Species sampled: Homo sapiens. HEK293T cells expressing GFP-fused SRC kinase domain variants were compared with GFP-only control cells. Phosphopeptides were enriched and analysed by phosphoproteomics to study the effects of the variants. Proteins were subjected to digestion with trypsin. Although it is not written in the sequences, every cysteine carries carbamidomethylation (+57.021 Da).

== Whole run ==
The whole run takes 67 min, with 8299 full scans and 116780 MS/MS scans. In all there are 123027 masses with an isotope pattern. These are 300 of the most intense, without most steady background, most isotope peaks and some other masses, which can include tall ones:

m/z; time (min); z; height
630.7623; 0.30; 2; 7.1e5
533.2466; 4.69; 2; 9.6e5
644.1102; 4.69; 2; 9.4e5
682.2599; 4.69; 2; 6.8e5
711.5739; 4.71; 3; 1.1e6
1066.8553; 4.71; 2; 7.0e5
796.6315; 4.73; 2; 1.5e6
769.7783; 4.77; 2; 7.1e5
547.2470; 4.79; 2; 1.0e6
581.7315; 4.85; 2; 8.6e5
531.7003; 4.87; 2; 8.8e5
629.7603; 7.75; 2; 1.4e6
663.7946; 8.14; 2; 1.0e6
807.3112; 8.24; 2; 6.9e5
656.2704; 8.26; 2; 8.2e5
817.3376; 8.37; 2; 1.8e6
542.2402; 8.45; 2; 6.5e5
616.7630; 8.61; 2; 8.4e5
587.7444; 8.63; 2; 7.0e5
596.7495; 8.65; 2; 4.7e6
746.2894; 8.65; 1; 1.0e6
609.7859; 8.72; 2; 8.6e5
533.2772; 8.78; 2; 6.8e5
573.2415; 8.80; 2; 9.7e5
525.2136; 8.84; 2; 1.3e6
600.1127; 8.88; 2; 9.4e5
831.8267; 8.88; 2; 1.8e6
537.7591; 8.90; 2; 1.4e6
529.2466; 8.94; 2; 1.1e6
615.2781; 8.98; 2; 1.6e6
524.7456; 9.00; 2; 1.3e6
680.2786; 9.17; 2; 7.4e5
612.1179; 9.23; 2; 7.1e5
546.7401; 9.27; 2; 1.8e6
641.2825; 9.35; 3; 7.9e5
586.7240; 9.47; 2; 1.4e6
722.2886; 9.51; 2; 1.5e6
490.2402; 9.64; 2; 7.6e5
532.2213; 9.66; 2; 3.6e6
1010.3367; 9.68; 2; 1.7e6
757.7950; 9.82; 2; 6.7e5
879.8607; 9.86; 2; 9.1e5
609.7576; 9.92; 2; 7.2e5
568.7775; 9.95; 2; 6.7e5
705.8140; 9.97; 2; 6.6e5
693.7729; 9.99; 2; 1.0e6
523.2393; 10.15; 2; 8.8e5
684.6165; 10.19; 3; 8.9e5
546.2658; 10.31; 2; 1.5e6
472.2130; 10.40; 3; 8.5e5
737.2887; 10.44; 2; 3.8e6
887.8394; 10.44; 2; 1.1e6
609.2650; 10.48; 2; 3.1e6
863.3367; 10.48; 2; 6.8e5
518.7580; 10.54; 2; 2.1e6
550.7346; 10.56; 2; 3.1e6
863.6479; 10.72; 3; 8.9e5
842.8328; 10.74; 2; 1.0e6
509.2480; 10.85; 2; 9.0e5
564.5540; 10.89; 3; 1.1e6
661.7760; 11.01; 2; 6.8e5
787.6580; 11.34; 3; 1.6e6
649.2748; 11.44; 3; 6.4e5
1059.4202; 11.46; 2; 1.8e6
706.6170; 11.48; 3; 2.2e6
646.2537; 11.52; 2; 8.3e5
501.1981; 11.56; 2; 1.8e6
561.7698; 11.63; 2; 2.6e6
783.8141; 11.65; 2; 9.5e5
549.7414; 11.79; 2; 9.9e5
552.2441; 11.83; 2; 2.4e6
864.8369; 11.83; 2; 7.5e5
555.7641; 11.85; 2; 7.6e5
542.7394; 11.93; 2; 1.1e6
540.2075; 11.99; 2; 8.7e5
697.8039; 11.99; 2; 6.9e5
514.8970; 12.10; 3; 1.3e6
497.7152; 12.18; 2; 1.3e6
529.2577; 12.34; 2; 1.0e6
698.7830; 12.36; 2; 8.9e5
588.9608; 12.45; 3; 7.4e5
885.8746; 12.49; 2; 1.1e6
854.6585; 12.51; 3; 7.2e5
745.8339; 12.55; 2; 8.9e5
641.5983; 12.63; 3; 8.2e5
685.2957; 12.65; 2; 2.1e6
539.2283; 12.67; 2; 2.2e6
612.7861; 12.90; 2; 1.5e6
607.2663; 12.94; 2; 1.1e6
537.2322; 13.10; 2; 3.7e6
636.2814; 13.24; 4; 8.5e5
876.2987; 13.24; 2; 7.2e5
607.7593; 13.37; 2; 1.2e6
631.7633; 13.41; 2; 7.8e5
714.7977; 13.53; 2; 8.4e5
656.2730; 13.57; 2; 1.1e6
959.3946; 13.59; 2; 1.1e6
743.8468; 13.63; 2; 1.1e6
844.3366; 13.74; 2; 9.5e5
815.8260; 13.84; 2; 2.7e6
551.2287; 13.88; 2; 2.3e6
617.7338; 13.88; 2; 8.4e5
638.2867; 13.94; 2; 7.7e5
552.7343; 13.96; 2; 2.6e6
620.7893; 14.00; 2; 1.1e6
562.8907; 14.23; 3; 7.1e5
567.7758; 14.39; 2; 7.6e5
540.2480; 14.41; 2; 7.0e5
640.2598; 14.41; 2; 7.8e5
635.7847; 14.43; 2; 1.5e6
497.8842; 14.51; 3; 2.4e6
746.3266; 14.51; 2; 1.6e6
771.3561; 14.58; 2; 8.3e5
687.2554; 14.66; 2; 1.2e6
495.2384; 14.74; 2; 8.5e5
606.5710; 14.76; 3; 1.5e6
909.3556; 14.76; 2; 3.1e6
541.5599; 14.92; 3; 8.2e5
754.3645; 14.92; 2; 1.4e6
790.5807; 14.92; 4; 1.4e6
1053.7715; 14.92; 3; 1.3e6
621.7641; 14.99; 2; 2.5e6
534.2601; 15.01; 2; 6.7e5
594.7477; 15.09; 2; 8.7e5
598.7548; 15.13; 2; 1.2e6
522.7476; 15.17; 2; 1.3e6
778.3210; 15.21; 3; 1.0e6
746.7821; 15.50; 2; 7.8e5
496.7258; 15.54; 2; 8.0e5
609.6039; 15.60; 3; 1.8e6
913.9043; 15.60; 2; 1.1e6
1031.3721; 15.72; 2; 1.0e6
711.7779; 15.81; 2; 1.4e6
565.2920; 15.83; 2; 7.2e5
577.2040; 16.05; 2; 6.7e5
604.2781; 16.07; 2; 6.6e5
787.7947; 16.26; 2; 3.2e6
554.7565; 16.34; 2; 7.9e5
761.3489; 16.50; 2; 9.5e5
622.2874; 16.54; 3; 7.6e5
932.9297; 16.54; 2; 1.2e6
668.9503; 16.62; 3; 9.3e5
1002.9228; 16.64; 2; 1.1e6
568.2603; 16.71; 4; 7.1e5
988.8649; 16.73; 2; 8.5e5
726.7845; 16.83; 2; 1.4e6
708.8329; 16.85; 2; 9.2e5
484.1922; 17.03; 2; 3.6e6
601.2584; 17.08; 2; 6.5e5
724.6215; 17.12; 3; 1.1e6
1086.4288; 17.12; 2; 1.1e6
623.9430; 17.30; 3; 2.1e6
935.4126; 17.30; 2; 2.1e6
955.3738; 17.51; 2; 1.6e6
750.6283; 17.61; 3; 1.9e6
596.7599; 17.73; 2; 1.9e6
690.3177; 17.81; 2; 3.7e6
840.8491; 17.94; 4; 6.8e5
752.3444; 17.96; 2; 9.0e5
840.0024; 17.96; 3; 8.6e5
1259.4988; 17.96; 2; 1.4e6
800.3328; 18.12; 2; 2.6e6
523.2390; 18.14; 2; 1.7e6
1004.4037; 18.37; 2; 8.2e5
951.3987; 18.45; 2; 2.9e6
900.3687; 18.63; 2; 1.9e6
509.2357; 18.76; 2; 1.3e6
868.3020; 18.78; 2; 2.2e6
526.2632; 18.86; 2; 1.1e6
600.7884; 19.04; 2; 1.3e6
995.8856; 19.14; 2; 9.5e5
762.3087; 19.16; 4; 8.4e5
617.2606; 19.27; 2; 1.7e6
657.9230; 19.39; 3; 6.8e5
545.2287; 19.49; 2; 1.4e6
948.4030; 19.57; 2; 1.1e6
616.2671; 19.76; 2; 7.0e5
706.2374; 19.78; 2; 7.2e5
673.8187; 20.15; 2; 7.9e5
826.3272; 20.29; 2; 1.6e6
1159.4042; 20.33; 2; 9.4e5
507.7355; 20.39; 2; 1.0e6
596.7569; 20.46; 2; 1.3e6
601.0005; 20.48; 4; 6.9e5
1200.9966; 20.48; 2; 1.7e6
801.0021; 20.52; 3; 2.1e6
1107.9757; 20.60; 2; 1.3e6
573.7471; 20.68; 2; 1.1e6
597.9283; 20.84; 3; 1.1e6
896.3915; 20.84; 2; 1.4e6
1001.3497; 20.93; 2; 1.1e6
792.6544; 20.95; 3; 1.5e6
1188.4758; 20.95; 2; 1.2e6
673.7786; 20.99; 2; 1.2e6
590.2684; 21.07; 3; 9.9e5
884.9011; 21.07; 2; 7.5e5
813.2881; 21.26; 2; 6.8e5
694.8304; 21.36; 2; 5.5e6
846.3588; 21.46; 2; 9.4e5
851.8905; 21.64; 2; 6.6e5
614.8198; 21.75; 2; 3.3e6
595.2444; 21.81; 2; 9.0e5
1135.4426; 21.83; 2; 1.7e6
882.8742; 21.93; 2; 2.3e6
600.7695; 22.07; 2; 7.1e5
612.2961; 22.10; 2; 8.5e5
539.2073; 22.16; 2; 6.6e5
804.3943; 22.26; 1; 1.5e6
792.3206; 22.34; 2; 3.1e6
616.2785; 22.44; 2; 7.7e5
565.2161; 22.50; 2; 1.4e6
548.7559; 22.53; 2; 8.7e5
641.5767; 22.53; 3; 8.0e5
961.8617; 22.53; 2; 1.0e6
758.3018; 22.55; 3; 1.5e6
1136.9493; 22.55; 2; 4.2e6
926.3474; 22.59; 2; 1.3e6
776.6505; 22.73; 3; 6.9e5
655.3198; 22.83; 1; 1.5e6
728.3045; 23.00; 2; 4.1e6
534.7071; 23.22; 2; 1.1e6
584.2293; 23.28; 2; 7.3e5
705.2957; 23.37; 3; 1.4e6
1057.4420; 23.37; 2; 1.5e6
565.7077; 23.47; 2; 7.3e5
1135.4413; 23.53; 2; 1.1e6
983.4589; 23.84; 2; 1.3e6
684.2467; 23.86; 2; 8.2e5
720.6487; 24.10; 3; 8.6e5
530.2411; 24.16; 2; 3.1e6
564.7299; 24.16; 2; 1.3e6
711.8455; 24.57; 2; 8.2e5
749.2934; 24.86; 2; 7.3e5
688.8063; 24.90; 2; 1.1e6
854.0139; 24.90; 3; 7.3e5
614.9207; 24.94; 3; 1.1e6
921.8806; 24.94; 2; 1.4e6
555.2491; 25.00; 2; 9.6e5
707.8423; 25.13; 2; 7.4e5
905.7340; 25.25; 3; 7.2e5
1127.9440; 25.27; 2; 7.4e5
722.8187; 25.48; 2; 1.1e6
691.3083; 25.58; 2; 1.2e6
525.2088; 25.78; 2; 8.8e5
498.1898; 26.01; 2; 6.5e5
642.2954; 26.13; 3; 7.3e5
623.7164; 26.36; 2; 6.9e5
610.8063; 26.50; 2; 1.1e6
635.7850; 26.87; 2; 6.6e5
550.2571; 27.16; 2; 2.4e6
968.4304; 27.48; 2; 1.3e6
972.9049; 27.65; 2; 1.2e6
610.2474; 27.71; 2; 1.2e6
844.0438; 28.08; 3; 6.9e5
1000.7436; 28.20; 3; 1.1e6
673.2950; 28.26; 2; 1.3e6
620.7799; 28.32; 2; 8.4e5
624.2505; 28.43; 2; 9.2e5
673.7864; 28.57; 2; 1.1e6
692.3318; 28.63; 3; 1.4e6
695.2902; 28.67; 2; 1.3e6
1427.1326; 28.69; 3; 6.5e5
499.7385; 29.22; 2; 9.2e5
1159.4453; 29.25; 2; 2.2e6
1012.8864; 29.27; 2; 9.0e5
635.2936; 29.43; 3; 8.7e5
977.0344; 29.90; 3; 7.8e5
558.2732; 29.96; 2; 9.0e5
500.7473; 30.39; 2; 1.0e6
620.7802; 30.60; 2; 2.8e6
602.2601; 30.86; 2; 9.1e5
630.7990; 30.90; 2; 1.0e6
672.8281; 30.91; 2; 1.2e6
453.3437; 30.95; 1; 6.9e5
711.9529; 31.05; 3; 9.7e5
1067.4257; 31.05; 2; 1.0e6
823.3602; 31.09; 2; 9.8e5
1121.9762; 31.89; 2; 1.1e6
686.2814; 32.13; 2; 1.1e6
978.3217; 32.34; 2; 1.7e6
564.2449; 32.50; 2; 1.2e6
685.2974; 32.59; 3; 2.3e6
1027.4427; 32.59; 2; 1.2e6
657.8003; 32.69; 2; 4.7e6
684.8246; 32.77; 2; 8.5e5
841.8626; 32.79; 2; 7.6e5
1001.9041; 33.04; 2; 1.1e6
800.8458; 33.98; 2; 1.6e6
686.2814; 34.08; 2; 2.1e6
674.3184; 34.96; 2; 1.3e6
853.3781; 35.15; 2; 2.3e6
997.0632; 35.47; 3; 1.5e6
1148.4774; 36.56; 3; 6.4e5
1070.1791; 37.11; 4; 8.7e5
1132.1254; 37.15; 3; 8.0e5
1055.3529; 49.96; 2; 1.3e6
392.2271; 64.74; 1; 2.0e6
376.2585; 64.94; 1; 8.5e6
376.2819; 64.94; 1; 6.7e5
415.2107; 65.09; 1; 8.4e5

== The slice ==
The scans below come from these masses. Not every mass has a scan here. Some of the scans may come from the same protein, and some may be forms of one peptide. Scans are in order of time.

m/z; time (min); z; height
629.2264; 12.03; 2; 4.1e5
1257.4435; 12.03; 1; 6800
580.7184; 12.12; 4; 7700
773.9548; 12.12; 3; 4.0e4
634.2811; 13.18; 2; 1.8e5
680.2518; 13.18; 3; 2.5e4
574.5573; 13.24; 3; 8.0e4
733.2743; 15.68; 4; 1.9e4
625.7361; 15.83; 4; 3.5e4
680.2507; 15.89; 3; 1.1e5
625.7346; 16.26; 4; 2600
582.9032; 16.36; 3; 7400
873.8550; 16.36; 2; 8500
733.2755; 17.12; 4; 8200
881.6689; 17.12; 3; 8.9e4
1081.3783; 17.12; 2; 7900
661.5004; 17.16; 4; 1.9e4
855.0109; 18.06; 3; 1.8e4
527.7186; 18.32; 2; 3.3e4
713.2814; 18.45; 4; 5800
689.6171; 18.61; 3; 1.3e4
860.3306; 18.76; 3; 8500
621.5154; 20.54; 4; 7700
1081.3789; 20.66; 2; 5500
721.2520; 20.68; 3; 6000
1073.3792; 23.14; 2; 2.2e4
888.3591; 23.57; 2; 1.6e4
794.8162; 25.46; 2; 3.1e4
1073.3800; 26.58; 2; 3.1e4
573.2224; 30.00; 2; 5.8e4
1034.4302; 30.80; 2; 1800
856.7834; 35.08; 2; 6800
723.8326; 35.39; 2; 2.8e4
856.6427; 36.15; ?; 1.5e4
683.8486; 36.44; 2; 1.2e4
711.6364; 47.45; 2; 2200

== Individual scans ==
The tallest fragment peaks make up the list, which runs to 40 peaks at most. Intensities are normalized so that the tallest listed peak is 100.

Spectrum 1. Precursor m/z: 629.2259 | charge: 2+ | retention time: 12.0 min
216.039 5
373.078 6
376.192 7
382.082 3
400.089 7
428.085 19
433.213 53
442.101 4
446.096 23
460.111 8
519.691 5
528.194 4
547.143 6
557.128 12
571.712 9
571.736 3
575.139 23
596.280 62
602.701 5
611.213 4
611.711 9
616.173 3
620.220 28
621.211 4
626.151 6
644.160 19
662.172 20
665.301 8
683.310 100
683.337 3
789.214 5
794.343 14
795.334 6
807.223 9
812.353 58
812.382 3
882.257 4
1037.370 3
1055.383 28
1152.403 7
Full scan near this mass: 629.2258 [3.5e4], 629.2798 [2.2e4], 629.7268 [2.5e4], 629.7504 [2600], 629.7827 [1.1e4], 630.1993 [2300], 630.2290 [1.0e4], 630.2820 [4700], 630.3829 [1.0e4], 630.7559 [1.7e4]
Fragment ions: internal-Y[+79.9663]E 373.078, y3 376.192, b3-18 428.085, y4 433.213, internal-SY[+79.9663]E-18 442.101, b3 446.096, internal-SY[+79.9663]E 460.111, y8^2 528.194, a4 547.143, b4-18 557.128, y9^2 571.712, b4 575.139, y5 596.280, parent-18^2 620.220, b5-18 644.160, b5 662.172, y6-18 665.301, y6 683.310, y7-18 794.343, y7-17 795.334, b6-18 807.223, y7 812.353, b7 882.257, y8-18 1037.370, y8 1055.383
Candidate sequences:
1. DSY[+79.9663]ESYGNSR | 0.99
From: RNA-binding motif protein, X chromosome (RBMX, P38159) (or a close relative)

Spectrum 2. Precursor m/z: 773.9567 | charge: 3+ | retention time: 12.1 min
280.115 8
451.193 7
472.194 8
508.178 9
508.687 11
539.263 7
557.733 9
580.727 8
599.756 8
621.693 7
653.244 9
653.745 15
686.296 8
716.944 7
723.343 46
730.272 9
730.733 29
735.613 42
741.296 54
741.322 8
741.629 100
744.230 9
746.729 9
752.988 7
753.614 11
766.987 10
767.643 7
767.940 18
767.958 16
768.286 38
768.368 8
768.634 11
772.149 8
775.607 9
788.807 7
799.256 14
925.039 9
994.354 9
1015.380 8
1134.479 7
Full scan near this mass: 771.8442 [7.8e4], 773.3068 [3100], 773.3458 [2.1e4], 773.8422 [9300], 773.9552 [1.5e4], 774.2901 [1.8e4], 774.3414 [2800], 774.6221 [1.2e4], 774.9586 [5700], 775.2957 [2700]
Fragment ions: b8^2 508.178, y5 539.263, y11^2 653.244, y7 723.343, b11^2 730.733, y18^3 735.613, parent-98^3 741.296, parent-98^3 13C 741.629, b6 744.230, parent-18^3 767.958, parent-17^3 768.286, y13^2 788.807, b12^2 799.256, b8 1015.380
Candidate sequences:
1. DGY[+79.9663]GRDRDY[+79.9663]SDHPSGGSYR | 0.85
From: RNA-binding motif protein, X chromosome (RBMX, P38159) (or a close relative)

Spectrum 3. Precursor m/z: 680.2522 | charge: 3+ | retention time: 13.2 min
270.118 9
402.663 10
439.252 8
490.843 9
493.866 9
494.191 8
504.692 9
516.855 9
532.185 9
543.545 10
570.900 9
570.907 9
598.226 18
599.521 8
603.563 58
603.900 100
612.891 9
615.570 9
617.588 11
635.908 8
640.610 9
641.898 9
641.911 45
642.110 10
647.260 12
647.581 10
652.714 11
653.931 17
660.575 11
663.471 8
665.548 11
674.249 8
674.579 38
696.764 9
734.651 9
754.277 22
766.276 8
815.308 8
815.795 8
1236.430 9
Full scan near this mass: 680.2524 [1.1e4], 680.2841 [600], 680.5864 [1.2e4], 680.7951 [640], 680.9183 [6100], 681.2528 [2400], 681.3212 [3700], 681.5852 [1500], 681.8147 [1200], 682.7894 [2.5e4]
Fragment ions: y8-18^2 494.191, y4 532.185, y14^3 603.563, y14^3 13C 603.900, y15^3 641.911, parent-98^3 647.581, parent-18^3 674.249, parent-17^3 674.579, b11^2 696.764, b12^2 754.277, b10 1236.430
Candidate sequences:
1. DDY[+79.9663]PSRGYSDRDGY[+79.9663]GR | 0.25
2. DDYPSRGY[+79.9663]SDRDGY[+79.9663]GR | 0.20
3. DDYPSRGYS[+79.9663]DRDGY[+79.9663]GR | 0.10
From: RNA-binding motif protein, X chromosome (RBMX, P38159), if the peptide is right

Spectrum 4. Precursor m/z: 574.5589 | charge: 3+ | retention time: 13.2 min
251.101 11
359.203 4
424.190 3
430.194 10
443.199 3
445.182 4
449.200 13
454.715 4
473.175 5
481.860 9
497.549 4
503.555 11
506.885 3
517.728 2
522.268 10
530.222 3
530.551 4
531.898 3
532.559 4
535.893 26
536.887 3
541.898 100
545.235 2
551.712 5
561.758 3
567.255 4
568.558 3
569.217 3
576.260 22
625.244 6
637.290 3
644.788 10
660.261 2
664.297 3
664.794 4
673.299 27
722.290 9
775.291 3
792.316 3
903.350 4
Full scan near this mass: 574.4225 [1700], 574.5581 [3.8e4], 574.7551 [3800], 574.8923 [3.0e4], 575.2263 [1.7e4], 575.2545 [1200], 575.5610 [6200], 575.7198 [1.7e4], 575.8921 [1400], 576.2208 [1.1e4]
Fragment ions: a2 251.101, y3 359.203, a4 445.182, y7^2 454.715, b4 473.175, y12^3 481.860, y4 522.268, parent-98^3 541.898, b10-98^2 551.712, parent-18^3 568.558, y10-98^2 576.260, y10^2 625.244, y5 637.290, y11-98^2 644.788, y12-98^2 673.299, y12^2 722.290
Candidate sequences:
1. DYGHS[+79.9663]SSRDDYPSR | 0.50
2. DYGHSS[+79.9663]SRDDYPSR | 0.25
3. DYGHSSS[+79.9663]RDDYPSR | 0.25
From: RNA-binding motif protein, X chromosome (RBMX, P38159) (or a close relative)

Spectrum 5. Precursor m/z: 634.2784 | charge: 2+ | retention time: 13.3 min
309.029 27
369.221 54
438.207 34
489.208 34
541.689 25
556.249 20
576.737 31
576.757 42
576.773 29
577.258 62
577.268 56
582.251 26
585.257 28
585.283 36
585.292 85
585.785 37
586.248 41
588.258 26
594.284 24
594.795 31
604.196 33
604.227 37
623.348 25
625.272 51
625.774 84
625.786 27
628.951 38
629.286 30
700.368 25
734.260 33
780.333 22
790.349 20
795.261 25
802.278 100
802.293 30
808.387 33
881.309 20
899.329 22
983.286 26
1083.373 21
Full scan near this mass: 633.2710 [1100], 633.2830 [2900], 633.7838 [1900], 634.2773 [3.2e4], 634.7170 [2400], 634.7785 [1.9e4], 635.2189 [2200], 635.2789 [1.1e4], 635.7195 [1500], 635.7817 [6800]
Fragment ions: y3 369.221, y9^2 576.757, parent-98^2 585.292, parent-18^2 625.272, y6 780.333, b6 802.278, b7-18 881.309, b7 899.329
Candidate sequences:
1. DTRDY[+79.9663]APPPR | 0.90
From: RNA-binding motif protein, X chromosome (RBMX, P38159) (or a close relative)

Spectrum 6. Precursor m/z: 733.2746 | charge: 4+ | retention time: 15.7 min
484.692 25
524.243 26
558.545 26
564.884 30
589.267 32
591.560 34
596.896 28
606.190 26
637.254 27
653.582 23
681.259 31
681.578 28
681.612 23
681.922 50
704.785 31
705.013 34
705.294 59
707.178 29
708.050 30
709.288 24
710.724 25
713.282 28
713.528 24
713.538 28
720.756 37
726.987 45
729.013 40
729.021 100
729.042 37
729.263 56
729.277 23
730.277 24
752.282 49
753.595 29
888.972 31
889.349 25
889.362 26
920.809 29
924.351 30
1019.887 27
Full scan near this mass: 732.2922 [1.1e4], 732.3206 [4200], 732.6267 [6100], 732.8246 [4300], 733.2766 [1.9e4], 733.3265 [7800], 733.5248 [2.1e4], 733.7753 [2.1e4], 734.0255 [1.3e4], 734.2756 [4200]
Fragment ions: b8-18^2 484.692, b5 637.254, y17^3 681.259, parent-17^4 729.013, parent-17^4 13C 729.263, b6 752.282, b7 889.349, b16-18^2 889.362, y15-17^2 920.809, b17^2 1019.887
Candidate sequences:
1. DRDYSDHPSGGSYRDSY[+79.9663]ESY[+79.9663]GNSR | 0.25
2. DRDYSDHPSGGSY[+79.9663]RDSYESY[+79.9663]GNSR | 0.10
From: RNA-binding motif protein, X chromosome (RBMX, P38159) (or a close relative), if the peptide is right

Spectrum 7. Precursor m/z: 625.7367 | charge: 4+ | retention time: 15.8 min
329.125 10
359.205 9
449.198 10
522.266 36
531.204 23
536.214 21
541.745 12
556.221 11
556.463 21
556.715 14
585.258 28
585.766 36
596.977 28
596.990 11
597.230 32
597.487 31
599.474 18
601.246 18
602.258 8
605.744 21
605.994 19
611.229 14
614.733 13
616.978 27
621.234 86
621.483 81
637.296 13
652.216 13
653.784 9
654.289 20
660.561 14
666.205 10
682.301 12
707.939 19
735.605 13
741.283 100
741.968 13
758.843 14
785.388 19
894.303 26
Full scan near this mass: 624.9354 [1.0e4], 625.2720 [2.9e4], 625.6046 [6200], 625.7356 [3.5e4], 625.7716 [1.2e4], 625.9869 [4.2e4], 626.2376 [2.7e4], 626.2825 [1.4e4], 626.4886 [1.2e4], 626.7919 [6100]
Fragment ions: y3 359.205, y4 522.266, y13^3 536.214, y9^2 541.745, y10^2 585.258, y18^4 596.977, y18^4 13C 597.230, parent-98^4 601.246, parent-18^4 621.234, parent-17^4 621.483, y5 637.296, y11^2 653.784, b9^2 666.205, y12^2 682.301, y17^3 741.283, b6 894.303
Candidate sequences:
1. DYTY[+79.9663]RDY[+79.9663]GHSSSRDDYPSR | 0.40
2. DY[+79.9663]TYRDY[+79.9663]GHSSSRDDYPSR | 0.35
3. DY[+79.9663]TY[+79.9663]RDYGHSSSRDDYPSR | 0.20
From: RNA-binding motif protein, X chromosome (RBMX, P38159) (or a close relative)

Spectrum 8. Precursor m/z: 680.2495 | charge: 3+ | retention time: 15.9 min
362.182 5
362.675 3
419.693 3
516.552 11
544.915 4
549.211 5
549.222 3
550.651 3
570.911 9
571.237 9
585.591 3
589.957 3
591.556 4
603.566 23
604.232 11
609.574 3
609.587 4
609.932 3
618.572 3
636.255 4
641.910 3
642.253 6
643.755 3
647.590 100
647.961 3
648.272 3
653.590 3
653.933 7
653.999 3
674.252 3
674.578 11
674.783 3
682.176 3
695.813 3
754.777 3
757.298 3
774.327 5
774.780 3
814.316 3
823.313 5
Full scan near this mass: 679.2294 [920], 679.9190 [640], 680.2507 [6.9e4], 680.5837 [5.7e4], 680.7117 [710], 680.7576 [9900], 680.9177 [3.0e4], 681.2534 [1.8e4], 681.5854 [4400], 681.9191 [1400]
Fragment ions: y6^2 362.182, y7^2 419.693, y13^3 549.211, y14^3 603.566, y10-98^2 604.232, y15^3 641.910, parent-98^3 647.590, parent-18^3 674.252, parent-17^3 674.578, y13-98^2 774.327, y12^2 774.780, y13-18^2 814.316, y13^2 823.313
Candidate sequences:
1. DDYPSRGY[+79.9663]S[+79.9663]DRDGYGR | 0.60
2. DDYPS[+79.9663]RGY[+79.9663]SDRDGYGR | 0.15
3. DDYPS[+79.9663]RGYS[+79.9663]DRDGYGR | 0.05
From: RNA-binding motif protein, X chromosome (RBMX, P38159)

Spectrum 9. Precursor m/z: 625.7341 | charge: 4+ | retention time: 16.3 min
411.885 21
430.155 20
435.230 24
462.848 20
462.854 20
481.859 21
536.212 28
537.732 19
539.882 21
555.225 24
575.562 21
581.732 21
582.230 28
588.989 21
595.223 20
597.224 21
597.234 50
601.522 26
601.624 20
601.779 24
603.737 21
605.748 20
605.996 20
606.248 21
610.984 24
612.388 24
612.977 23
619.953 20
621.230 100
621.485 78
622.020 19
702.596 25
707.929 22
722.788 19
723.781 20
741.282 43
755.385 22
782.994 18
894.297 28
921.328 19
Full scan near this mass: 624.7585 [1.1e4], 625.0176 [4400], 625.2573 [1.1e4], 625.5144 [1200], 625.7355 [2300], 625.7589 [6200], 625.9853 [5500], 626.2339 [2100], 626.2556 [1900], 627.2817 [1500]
Fragment ions: y11^3 462.854, y12^3 481.859, y13^3 536.212, y9^2 581.732, y9^2 13C 582.230, b14^3 595.223, parent-18^4 621.230, parent-17^4 621.485, y17^3 741.282, b6 894.297
Candidate sequences:
1. DYTY[+79.9663]RDYGHSSSRDDY[+79.9663]PSR | 0.25
2. DY[+79.9663]TYRDYGHSSSRDDY[+79.9663]PSR | 0.20
3. DYTYRDY[+79.9663]GHSSSRDDY[+79.9663]PSR | 0.10
From: RNA-binding motif protein, X chromosome (RBMX, P38159) (or a close relative), if the peptide is right

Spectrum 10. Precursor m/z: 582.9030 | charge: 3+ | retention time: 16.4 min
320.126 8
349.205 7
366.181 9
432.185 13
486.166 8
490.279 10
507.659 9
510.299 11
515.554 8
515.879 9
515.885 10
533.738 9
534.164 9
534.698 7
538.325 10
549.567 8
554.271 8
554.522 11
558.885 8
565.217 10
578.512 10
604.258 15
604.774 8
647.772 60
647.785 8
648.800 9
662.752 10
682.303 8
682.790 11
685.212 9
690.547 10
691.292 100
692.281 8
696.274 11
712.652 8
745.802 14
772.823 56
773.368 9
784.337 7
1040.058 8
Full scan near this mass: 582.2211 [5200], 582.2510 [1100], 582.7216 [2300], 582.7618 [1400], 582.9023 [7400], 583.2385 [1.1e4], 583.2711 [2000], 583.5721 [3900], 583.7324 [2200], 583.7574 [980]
Fragment ions: y13^3 515.554, y13^3 13C 515.885, y10^2 604.258, y11^2 647.772, b11-17^2 662.752, y12-17^2 682.790, y12^2 691.292, y13^2 772.823
Candidate sequences:
1. DSYSSSRSDLY[+79.9663]SSGR | 0.85
From: RNA-binding motif protein, X chromosome (RBMX, P38159)

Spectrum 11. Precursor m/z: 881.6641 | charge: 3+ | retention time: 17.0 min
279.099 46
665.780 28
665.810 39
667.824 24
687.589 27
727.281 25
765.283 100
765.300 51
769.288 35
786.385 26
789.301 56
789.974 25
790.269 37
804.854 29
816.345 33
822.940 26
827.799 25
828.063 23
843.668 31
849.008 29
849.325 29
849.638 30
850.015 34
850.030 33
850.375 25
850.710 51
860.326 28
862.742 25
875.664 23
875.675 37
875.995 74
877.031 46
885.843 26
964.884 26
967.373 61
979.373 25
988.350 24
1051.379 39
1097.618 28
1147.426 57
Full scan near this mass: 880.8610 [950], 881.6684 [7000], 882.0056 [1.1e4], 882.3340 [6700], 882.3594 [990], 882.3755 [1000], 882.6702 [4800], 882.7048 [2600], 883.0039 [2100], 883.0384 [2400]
Fragment ions: b2 279.099, parent-98^3 849.008, parent-18^3 875.664, parent-17^3 875.995, b13^2 885.843, b14^2 967.373, y8 988.350, y17^2 1147.426
Candidate sequences:
1. DYAPPPRDY[+79.9663]TY[+79.9663]RDYGHS[+79.9663]SSR | 0.10
2. DYAPPPRDY[+79.9663]TY[+79.9663]RDYGHSS[+79.9663]SR | 0.10
3. DYAPPPRDY[+79.9663]TY[+79.9663]RDY[+79.9663]GHSSSR | 0.10
4. DYAPPPRDY[+79.9663]TY[+79.9663]RDYGHSSS[+79.9663]R | 0.05
From: RNA-binding motif protein, X chromosome (RBMX, P38159) (or a close relative), if the peptide is right

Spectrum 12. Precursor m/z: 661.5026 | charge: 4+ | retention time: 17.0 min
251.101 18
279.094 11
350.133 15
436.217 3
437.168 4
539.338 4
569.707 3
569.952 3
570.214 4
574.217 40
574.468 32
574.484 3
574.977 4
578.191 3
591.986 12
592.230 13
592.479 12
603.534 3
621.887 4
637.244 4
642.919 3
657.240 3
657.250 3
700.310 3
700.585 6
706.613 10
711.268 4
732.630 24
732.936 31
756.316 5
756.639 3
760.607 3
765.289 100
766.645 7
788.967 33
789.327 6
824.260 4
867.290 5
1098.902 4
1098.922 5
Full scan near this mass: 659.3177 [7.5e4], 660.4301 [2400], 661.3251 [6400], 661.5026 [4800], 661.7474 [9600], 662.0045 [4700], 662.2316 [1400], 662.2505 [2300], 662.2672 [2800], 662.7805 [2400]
Fragment ions: a2 251.101, b2 279.094, b3 350.133, y4 436.217, y7^2 437.168, y17^4 574.217, y17^4 13C 574.468, parent-17^4 657.240, y15^3 700.585, y16^3 732.936, y17^3 765.289, y18^3 788.967, y16^2 1098.902
Candidate sequences:
1. DYAPPPRDY[+79.9663]TY[+79.9663]RDY[+79.9663]GHSSSR | 0.55
2. DYAPPPRDY[+79.9663]T[+79.9663]YRDY[+79.9663]GHSSSR | 0.05
From: RNA-binding motif protein, X chromosome (RBMX, P38159) (or a close relative), if the peptide is right

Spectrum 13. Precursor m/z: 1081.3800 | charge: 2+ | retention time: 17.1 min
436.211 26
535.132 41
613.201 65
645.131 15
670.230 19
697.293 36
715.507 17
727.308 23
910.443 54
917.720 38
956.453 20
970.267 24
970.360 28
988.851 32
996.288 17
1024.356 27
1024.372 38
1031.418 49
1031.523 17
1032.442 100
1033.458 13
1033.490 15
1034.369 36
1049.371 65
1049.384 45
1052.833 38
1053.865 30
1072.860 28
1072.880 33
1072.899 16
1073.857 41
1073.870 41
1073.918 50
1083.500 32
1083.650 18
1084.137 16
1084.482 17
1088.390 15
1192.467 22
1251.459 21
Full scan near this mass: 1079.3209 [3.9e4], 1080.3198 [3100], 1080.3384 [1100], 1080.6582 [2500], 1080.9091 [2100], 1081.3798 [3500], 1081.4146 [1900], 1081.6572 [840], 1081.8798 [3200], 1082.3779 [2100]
Fragment ions: y4 436.211, b6 613.201, b7 670.230, y6 697.293, b9 970.267, y17^2 1024.356, parent-64^2 1049.371, parent-17^2 1072.860, y10 1192.467
Candidate sequences:
1. GGHMDDGGY[+79.9663]SM[+15.9949]NFNM[+15.9949]SSSR | 0.90
From: RNA-binding motif protein, X chromosome (RBMX, P38159) (or a close relative)

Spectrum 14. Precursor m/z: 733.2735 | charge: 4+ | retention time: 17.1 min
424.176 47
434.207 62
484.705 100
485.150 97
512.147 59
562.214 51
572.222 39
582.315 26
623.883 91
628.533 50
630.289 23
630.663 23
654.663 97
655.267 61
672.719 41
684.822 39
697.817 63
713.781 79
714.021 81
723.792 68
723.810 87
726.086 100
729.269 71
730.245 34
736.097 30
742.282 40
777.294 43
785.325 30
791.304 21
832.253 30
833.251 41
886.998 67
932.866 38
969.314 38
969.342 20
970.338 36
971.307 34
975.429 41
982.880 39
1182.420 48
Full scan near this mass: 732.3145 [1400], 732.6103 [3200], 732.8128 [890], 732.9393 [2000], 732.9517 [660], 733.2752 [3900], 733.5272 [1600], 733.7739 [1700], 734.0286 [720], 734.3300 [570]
Fragment ions: b6 832.253, y22^3 886.998, y16^2 932.866, b7 969.314
Candidate sequences:
1. DRDY[+79.9663]SDHPSGGSYRDSYESY[+79.9663]GNSR | 0.25
2. DRDY[+79.9663]SDHPSGGSY[+79.9663]RDSYESYGNSR | 0.15
3. DRDY[+79.9663]SDHPSGGSYRDSY[+79.9663]ESYGNSR | 0.15
From: RNA-binding motif protein, X chromosome (RBMX, P38159) (or a close relative), if the peptide is right

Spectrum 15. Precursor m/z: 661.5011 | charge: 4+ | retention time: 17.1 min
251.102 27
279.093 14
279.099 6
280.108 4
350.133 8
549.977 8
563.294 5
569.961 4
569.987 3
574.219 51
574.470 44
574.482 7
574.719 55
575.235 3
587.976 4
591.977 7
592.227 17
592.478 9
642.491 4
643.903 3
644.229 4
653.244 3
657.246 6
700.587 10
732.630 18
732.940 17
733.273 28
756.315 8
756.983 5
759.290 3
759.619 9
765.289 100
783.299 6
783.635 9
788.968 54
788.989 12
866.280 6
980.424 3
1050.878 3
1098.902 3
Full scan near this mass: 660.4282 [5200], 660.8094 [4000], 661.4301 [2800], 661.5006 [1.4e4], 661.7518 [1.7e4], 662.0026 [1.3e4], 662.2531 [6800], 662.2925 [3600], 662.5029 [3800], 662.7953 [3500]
Fragment ions: none made
Candidate sequences: none found

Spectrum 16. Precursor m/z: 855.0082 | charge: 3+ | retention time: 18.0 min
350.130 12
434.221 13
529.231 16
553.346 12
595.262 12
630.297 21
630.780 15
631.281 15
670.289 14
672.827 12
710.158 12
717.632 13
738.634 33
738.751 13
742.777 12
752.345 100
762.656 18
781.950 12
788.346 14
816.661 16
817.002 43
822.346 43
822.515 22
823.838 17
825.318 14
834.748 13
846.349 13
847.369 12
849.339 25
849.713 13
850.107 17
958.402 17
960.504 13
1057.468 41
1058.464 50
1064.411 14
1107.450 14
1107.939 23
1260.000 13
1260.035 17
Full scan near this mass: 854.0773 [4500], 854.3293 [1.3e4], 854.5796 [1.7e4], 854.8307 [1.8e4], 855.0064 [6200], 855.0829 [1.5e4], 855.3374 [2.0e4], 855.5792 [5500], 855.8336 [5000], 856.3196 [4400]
Fragment ions: b3 350.130, y6 630.297, y17^3 738.634, b12^2 788.346, parent-98^3 822.346, parent-17^3 849.339, b16^2 1064.411, y17^2 1107.450, b17^2 1107.939
Candidate sequences:
1. DYAPPPRDY[+79.9663]TYRDY[+79.9663]GHSSSR | 0.20
2. DYAPPPRDYTY[+79.9663]RDY[+79.9663]GHSSSR | 0.10
3. DYAPPPRDY[+79.9663]T[+79.9663]YRDYGHSSSR | 0.10
4. DYAPPPRDY[+79.9663]TY[+79.9663]RDYGHSSSR | 0.10
From: RNA-binding motif protein, X chromosome (RBMX, P38159) (or a close relative), if the peptide is right

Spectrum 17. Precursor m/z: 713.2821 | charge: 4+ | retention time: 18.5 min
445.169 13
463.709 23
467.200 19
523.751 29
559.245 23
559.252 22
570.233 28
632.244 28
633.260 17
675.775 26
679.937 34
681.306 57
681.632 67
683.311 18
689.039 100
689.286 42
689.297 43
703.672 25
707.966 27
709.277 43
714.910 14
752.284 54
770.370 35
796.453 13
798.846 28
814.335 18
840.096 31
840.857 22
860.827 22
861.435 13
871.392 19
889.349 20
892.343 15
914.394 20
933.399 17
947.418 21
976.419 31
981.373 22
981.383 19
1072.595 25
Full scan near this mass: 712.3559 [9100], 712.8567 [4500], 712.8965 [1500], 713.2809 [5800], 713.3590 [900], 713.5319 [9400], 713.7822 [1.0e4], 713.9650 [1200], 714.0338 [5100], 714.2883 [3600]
Fragment ions: b7^2 445.169, b15^3 570.233, y6 683.311, b6 752.284, y14^2 860.827, b7 889.349, y17^2 981.383
Candidate sequences:
1. DRDYSDHPSGGSYRDSY[+79.9663]ESYGNSR | 0.40
2. DRDYSDHPSGGSY[+79.9663]RDSYESYGNSR | 0.15
From: RNA-binding motif protein, X chromosome (RBMX, P38159) (or a close relative), if the peptide is right

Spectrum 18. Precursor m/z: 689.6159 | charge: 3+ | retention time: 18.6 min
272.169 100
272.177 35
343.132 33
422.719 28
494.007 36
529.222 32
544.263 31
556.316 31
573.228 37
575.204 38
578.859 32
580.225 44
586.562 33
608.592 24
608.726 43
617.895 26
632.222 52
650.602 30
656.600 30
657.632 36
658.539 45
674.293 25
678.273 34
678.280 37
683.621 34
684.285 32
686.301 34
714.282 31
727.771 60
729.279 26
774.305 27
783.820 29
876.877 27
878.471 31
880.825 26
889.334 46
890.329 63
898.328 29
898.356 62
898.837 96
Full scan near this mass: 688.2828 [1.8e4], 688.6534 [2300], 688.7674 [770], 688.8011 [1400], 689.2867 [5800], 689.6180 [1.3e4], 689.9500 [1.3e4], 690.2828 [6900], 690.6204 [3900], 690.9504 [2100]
Fragment ions: none made
Candidate sequences: no confident match

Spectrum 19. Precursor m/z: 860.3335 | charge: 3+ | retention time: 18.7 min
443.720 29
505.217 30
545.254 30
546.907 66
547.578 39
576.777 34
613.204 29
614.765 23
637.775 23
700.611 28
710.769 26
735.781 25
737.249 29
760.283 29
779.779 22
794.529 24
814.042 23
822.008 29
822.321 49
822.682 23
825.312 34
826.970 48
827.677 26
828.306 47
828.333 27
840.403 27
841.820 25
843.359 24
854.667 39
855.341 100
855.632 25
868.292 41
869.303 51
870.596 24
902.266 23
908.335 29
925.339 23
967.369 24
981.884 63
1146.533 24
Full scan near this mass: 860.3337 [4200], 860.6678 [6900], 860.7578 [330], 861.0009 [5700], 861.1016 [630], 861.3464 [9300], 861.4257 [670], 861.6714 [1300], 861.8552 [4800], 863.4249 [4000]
Fragment ions: b13-17^2 710.769, parent-98^3 827.677, parent-17^3 854.667
Candidate sequences:
1. DYSDHPSGGSYRDSY[+79.9663]ESYGNSR | 0.25
2. DYSDHPSGGSYRDSYES[+79.9663]YGNSR | 0.10
3. DYSDHPSGGSYRDSYESY[+79.9663]GNSR | 0.05
From: RNA-binding motif protein, X chromosome (RBMX, P38159) (or a close relative), if the peptide is right

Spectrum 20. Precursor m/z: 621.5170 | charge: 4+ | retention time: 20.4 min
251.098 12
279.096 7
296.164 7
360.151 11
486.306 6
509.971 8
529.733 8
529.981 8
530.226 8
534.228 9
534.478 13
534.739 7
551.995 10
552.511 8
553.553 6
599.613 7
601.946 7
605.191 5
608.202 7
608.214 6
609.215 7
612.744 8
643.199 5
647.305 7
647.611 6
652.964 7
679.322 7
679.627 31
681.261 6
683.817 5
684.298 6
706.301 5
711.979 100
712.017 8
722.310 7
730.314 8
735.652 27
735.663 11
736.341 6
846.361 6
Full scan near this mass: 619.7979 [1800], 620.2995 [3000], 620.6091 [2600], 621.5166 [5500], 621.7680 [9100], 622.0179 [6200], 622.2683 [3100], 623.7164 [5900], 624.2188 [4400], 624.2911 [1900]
Fragment ions: a2 251.098, b2 279.096, b9-17^2 529.733, y18^4 551.995, y16^3 679.627, y17^3 711.979, y18^3 735.652
Candidate sequences:
1. DYAPPPRDYTYRDY[+79.9663]GHSSSR | 0.20
2. DYAPPPRDY[+79.9663]TYRDYGHSSSR | 0.10
3. DYAPPPRDYTY[+79.9663]RDYGHSSSR | 0.10
From: RNA-binding motif protein, X chromosome (RBMX, P38159) (or a close relative), if the peptide is right

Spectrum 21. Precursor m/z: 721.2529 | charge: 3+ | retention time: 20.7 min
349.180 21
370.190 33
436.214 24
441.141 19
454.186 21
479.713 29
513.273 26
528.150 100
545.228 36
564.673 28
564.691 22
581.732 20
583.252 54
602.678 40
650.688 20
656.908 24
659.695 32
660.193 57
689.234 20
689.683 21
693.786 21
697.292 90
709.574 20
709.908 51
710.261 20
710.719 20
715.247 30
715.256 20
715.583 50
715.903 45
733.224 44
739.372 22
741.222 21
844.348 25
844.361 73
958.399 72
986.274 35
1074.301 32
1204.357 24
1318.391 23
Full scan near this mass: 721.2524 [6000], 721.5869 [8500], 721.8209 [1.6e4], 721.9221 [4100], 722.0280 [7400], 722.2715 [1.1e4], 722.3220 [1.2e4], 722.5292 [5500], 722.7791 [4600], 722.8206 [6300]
Fragment ions: y3 349.180, y4 436.214, y8^2 479.713, b10-18^2 528.150, y9^2 545.228, y5 583.252, b11^2 602.678, b12-18^2 650.688, b12^2 659.695, y6 697.292, y11^2 710.261, parent-18^3 715.247, parent-17^3 715.583, b13^2 733.224, y7 844.361, y8 958.399, b9 986.274, b11 1204.357, b12 1318.391
Candidate sequences:
1. GGHM[+15.9949]DDGGY[+79.9663]SMNFNM[+15.9949]SSSR | 0.95
From: RNA-binding motif protein, X chromosome (RBMX, P38159) (or a close relative)

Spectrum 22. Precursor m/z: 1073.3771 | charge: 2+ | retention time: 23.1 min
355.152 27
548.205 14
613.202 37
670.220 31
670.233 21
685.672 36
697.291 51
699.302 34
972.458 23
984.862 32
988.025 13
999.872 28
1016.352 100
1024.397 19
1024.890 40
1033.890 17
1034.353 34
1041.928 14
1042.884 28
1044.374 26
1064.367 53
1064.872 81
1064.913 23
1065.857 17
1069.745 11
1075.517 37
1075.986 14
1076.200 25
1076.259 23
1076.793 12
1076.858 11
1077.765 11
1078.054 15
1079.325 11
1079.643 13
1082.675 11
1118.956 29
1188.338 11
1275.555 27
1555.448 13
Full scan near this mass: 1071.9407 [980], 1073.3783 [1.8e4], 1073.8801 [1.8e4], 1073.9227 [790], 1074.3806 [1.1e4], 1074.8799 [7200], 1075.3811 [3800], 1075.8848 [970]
Compared with scan 13, the neutral mass is about 16.01 Da lighter. Recurring here: that scan's b6, b7 and y6. Shifted by that mass, divided by the ion's charge: that scan's y17^2 to 1016.352.
Fragment ions: b6 613.202, b7 670.220, y6 697.291, y17^2 1016.352, parent-98^2 1024.397, parent-98^2 13C 1024.890, parent-18^2 1064.367, parent-17^2 1064.872, b11 1188.338
Candidate sequences:
1. GGHMDDGGY[+79.9663]SMNFNM[+15.9949]SSSR | 0.65
2. GGHMDDGGYS[+79.9663]MNFNM[+15.9949]SSSR | 0.25
From: RNA-binding motif protein, X chromosome (RBMX, P38159) (or a close relative)

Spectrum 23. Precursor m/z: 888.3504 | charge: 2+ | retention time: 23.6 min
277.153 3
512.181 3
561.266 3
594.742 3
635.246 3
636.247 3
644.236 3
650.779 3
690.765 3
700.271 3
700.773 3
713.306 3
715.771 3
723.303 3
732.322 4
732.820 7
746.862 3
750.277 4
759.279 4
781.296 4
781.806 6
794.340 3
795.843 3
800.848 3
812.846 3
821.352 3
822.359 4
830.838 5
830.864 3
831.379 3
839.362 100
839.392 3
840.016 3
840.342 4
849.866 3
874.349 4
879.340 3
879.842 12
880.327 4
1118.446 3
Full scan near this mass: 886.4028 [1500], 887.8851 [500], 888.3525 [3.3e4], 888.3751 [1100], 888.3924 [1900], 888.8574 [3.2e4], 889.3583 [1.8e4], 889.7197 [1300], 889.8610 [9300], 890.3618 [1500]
Fragment ions: internal-YL 277.153, y5 635.246, y11-98^2 650.779, y11-18^2 690.765, b12-98^2 715.771, y12-98^2 732.322, y6 750.277, y12^2 781.296, y13^2 830.838, parent-98^2 839.362, parent-18^2 879.340, parent-17^2 879.842, y9 1118.446
Candidate sequences:
1. DVYLS[+79.9663]PRDDGY[+79.9663]STK | 0.60
2. DVYLS[+79.9663]PRDDGYS[+79.9663]TK | 0.20
3. DVYLS[+79.9663]PRDDGYST[+79.9663]K | 0.10
From: RNA-binding motif protein, X chromosome (RBMX, P38159) (or a close relative)

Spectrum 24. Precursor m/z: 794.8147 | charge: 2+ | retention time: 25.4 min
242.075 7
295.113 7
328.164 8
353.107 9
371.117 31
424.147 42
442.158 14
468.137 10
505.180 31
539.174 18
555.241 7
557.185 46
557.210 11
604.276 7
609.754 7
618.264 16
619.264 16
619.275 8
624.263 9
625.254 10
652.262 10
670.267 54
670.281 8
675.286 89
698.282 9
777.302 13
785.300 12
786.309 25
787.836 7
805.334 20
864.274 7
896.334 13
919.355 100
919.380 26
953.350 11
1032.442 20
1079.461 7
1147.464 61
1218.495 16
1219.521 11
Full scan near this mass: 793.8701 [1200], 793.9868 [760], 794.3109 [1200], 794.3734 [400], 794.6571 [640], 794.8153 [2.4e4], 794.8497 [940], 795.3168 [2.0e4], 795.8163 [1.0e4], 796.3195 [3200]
Fragment ions: none made
Candidate sequences: no reliable match

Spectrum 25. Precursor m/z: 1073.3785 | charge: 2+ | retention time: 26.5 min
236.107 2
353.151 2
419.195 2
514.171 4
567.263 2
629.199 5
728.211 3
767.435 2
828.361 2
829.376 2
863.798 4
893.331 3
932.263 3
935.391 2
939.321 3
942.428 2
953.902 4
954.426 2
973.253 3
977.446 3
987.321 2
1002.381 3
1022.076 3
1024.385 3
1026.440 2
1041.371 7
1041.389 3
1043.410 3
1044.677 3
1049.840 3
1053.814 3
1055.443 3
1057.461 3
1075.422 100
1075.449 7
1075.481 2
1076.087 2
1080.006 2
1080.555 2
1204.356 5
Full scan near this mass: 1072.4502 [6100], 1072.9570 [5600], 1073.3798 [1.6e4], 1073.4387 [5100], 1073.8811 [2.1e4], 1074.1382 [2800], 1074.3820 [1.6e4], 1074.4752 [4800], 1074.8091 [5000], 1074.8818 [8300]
Against scan 21, this peptide measures about 15.99 Da lighter. Recurring here: scan 21's b11. Moved by the same mass: that scan's y5 to 567.263, y7 to 828.361.
Fragment ions: y4-17 419.195, b5 514.171, y5 567.263, b6 629.199, y7 828.361, y16-17^2 939.321, y8 942.428, parent-98^2 1024.385, parent-64^2 1041.389, y9-18 1055.443, b11 1204.356
Candidate sequences:
1. GGHM[+15.9949]DDGGY[+79.9663]SMNFNMSSSR | 0.80
2. GGHM[+15.9949]DDGGYS[+79.9663]MNFNMSSSR | 0.10
From: RNA-binding motif protein, X chromosome (RBMX, P38159) (or a close relative)

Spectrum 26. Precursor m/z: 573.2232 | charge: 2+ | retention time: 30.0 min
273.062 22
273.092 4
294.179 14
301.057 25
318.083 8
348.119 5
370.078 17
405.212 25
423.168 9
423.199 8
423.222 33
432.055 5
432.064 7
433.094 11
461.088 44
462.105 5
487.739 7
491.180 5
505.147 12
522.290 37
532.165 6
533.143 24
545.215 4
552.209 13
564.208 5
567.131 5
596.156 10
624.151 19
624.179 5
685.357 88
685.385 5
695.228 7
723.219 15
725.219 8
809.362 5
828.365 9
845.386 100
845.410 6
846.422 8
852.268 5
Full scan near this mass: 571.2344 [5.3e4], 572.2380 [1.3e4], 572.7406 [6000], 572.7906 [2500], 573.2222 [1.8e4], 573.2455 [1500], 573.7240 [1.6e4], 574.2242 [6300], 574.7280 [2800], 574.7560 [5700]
Fragment ions: a2 273.062, y2 294.179, b2 301.057, y3-18 405.212, internal-CYV 423.168, y6^2 423.199, y3 423.222, a3 433.094, b3 461.088, y4 522.290, internal-CYVE 552.209, parent-18^2 564.208, internal-Y[+79.9663]CY 567.131, a4 596.156, b4 624.151, y5 685.357, a5 695.228, b5 723.219, y6-17 828.365, y6 845.386, b6 852.268
Candidate sequences:
1. GY[+79.9663]CYVEFK | 0.99
From: Spliceosome associated factor 3, U4/U6 recycling protein (SART3, Q15020)

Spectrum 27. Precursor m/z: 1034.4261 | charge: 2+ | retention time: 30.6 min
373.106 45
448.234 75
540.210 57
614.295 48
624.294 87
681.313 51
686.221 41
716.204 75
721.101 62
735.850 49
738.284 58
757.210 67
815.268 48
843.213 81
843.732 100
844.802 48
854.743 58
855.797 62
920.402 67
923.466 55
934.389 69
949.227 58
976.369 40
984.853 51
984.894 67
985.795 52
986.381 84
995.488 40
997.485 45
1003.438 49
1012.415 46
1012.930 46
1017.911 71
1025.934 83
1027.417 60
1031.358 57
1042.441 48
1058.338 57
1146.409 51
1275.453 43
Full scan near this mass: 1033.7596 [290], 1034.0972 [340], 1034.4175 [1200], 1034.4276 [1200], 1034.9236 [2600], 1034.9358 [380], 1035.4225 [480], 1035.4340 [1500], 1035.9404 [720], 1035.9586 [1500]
Fragment ions: y6 624.294, y7 681.313, b5 686.221, b6 815.268
Candidate sequences:
1. ADQQY[+79.9663]ECVAEIGEGAYGK | 0.60
From: Cyclin-dependent kinase 6 (CDK6, Q00534), if the peptide is right

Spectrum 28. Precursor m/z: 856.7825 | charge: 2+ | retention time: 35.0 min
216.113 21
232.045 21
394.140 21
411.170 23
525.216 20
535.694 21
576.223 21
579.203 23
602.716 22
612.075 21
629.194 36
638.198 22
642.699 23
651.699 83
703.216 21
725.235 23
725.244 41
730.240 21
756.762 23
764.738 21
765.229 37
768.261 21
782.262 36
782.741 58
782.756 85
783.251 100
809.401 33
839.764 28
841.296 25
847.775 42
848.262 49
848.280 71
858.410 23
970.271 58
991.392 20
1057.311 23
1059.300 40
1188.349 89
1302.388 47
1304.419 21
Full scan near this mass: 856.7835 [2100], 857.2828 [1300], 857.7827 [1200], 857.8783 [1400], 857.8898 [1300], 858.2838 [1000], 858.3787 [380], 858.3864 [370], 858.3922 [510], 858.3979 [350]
Fragment ions: y3-17 394.140, y3 411.170, y4 525.216, b12-18^2 642.699, b12^2 651.699, b13^2 725.235, b14^2 782.262, parent-18^2 847.775, parent-17^2 848.262, parent-18^2 13C 848.280, b9 970.271, b10 1057.311, b11 1188.349, b12 1302.388
Candidate sequences:
1. GGHMDDGGY[+79.9663]SMNFNM | 0.85
From: RNA-binding motif protein, X chromosome (RBMX, P38159) (or a close relative)

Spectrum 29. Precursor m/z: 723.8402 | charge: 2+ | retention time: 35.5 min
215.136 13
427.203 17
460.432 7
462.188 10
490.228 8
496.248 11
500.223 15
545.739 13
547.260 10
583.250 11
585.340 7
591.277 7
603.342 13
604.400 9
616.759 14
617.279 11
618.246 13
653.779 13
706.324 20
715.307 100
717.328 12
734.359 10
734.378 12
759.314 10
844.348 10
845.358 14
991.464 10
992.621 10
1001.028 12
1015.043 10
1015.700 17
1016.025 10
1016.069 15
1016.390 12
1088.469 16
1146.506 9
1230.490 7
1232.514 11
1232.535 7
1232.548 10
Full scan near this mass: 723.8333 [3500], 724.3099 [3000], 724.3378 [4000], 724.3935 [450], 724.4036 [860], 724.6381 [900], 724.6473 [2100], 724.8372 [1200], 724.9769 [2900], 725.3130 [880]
Fragment ions: b2 215.136, y10^2 616.759, y4 618.246, y5 715.307, y6 844.348, y8 1088.469, y10 1232.514
Candidate sequences:
1. ITSGPFEPDLY[+79.9663]K | 0.90
From: Proliferation-associated protein 2G4 (PA2G4, Q9UQ80)

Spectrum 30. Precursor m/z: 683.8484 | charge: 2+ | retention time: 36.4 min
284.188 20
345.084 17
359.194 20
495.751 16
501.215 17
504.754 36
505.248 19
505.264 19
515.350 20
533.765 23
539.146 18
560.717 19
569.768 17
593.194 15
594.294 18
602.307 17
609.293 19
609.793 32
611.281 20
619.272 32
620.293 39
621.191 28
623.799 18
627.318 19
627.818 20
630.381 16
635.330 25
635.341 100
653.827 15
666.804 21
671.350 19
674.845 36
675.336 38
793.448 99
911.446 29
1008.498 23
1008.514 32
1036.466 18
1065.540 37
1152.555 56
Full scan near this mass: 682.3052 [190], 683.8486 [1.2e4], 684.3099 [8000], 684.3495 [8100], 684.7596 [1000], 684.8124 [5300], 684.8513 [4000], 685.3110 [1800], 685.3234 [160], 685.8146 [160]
Fragment ions: b4 359.194, y8-18^2 495.751, y8^2 504.754, y11^2 627.318, y11^2 13C 627.818, y5 635.341, parent-18^2 674.845, parent-17^2 675.336, y7 911.446, y8 1008.498, y9 1065.540, y10 1152.555
Candidate sequences:
1. ITSGPFEPDLYK | 0.99
From: Proliferation-associated protein 2G4 (PA2G4, Q9UQ80)

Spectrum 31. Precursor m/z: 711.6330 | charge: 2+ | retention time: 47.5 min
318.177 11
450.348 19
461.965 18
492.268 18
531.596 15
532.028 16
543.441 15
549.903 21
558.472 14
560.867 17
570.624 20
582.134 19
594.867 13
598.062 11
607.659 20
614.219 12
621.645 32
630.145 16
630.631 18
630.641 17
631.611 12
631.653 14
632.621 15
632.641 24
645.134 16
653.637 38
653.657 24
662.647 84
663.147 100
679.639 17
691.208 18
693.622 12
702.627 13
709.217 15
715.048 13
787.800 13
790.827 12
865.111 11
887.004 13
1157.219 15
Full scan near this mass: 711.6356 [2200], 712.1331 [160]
Fragment ions: none made
Candidate sequences: none found

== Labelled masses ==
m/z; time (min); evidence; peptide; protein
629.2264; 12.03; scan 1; DSY[+79.9663]ESYGNSR; RBMX (or a close relative)
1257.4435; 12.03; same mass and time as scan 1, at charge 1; DSY[+79.9663]ESYGNSR; RBMX (or a close relative)
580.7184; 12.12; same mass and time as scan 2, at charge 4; DGY[+79.9663]GRDRDY[+79.9663]SDHPSGGSYR; RBMX (or a close relative)
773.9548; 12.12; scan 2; DGY[+79.9663]GRDRDY[+79.9663]SDHPSGGSYR; RBMX (or a close relative)
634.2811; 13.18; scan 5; DTRDY[+79.9663]APPPR; RBMX (or a close relative)
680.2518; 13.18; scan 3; DDY[+79.9663]PSRGYSDRDGY[+79.9663]GR (only a guess); RBMX, if the peptide is right
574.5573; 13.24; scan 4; DYGHS[+79.9663]SSRDDYPSR (site uncertain); RBMX (or a close relative)
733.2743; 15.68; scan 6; DRDYSDHPSGGSYRDSY[+79.9663]ESY[+79.9663]GNSR (only a guess); RBMX (or a close relative), if the peptide is right
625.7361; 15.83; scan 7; DYTY[+79.9663]RDY[+79.9663]GHSSSRDDYPSR (site uncertain); RBMX (or a close relative)
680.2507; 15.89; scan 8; DDYPSRGY[+79.9663]S[+79.9663]DRDGYGR (site uncertain); RBMX
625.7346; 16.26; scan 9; DYTY[+79.9663]RDYGHSSSRDDY[+79.9663]PSR (only a guess); RBMX (or a close relative), if the peptide is right
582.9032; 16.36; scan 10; DSYSSSRSDLY[+79.9663]SSGR; RBMX
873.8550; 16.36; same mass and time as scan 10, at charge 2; DSYSSSRSDLY[+79.9663]SSGR; RBMX
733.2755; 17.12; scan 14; DRDY[+79.9663]SDHPSGGSYRDSYESY[+79.9663]GNSR (only a guess); RBMX (or a close relative), if the peptide is right
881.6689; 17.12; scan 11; DYAPPPRDY[+79.9663]TY[+79.9663]RDYGHS[+79.9663]SSR (only a guess); RBMX (or a close relative), if the peptide is right
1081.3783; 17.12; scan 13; GGHMDDGGY[+79.9663]SM[+15.9949]NFNM[+15.9949]SSSR; RBMX (or a close relative)
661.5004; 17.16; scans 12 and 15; DYAPPPRDY[+79.9663]TY[+79.9663]RDY[+79.9663]GHSSSR (uncertain); RBMX (or a close relative), if the peptide is right
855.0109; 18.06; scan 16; DYAPPPRDY[+79.9663]TYRDY[+79.9663]GHSSSR (only a guess); RBMX (or a close relative), if the peptide is right
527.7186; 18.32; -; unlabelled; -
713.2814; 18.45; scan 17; DRDYSDHPSGGSYRDSY[+79.9663]ESYGNSR (only a guess); RBMX (or a close relative), if the peptide is right
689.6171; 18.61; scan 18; unlabelled; -
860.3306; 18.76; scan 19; DYSDHPSGGSYRDSY[+79.9663]ESYGNSR (only a guess); RBMX (or a close relative), if the peptide is right
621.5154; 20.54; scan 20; DYAPPPRDYTYRDY[+79.9663]GHSSSR (only a guess); RBMX (or a close relative), if the peptide is right
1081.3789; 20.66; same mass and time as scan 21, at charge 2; GGHM[+15.9949]DDGGY[+79.9663]SMNFNM[+15.9949]SSSR; RBMX (or a close relative)
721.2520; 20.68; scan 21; GGHM[+15.9949]DDGGY[+79.9663]SMNFNM[+15.9949]SSSR; RBMX (or a close relative)
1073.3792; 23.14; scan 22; GGHMDDGGY[+79.9663]SMNFNM[+15.9949]SSSR (site uncertain); RBMX (or a close relative)
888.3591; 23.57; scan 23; DVYLS[+79.9663]PRDDGY[+79.9663]STK (site uncertain); RBMX (or a close relative)
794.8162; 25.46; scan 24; unlabelled; -
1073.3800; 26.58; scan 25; GGHM[+15.9949]DDGGY[+79.9663]SMNFNMSSSR (site uncertain); RBMX (or a close relative)
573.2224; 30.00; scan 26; GY[+79.9663]CYVEFK; SART3
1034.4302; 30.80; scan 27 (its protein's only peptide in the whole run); ADQQY[+79.9663]ECVAEIGEGAYGK (uncertain); CDK6, if the peptide is right (rests on one peptide)
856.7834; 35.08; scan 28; GGHMDDGGY[+79.9663]SMNFNM; RBMX (or a close relative)
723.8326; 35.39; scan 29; ITSGPFEPDLY[+79.9663]K; PA2G4
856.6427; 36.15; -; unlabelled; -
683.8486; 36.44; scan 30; ITSGPFEPDLYK; PA2G4
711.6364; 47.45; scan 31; unlabelled; -

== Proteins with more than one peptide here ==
- Scans 1, 2, 4, 5, 7, 8, 10, 13, 21, 22, 23, 25 and 28: 10 peptides of RNA-binding motif protein, X chromosome (RBMX, P38159). These scans cover residues 126-144, 204-217, 230-292 and 325-339 of its 391 residues. 8 of the peptides could also come from a close relative. Scans 3, 6, 9, 11, 12, 14, 16, 17, 19 and 20 may belong here too.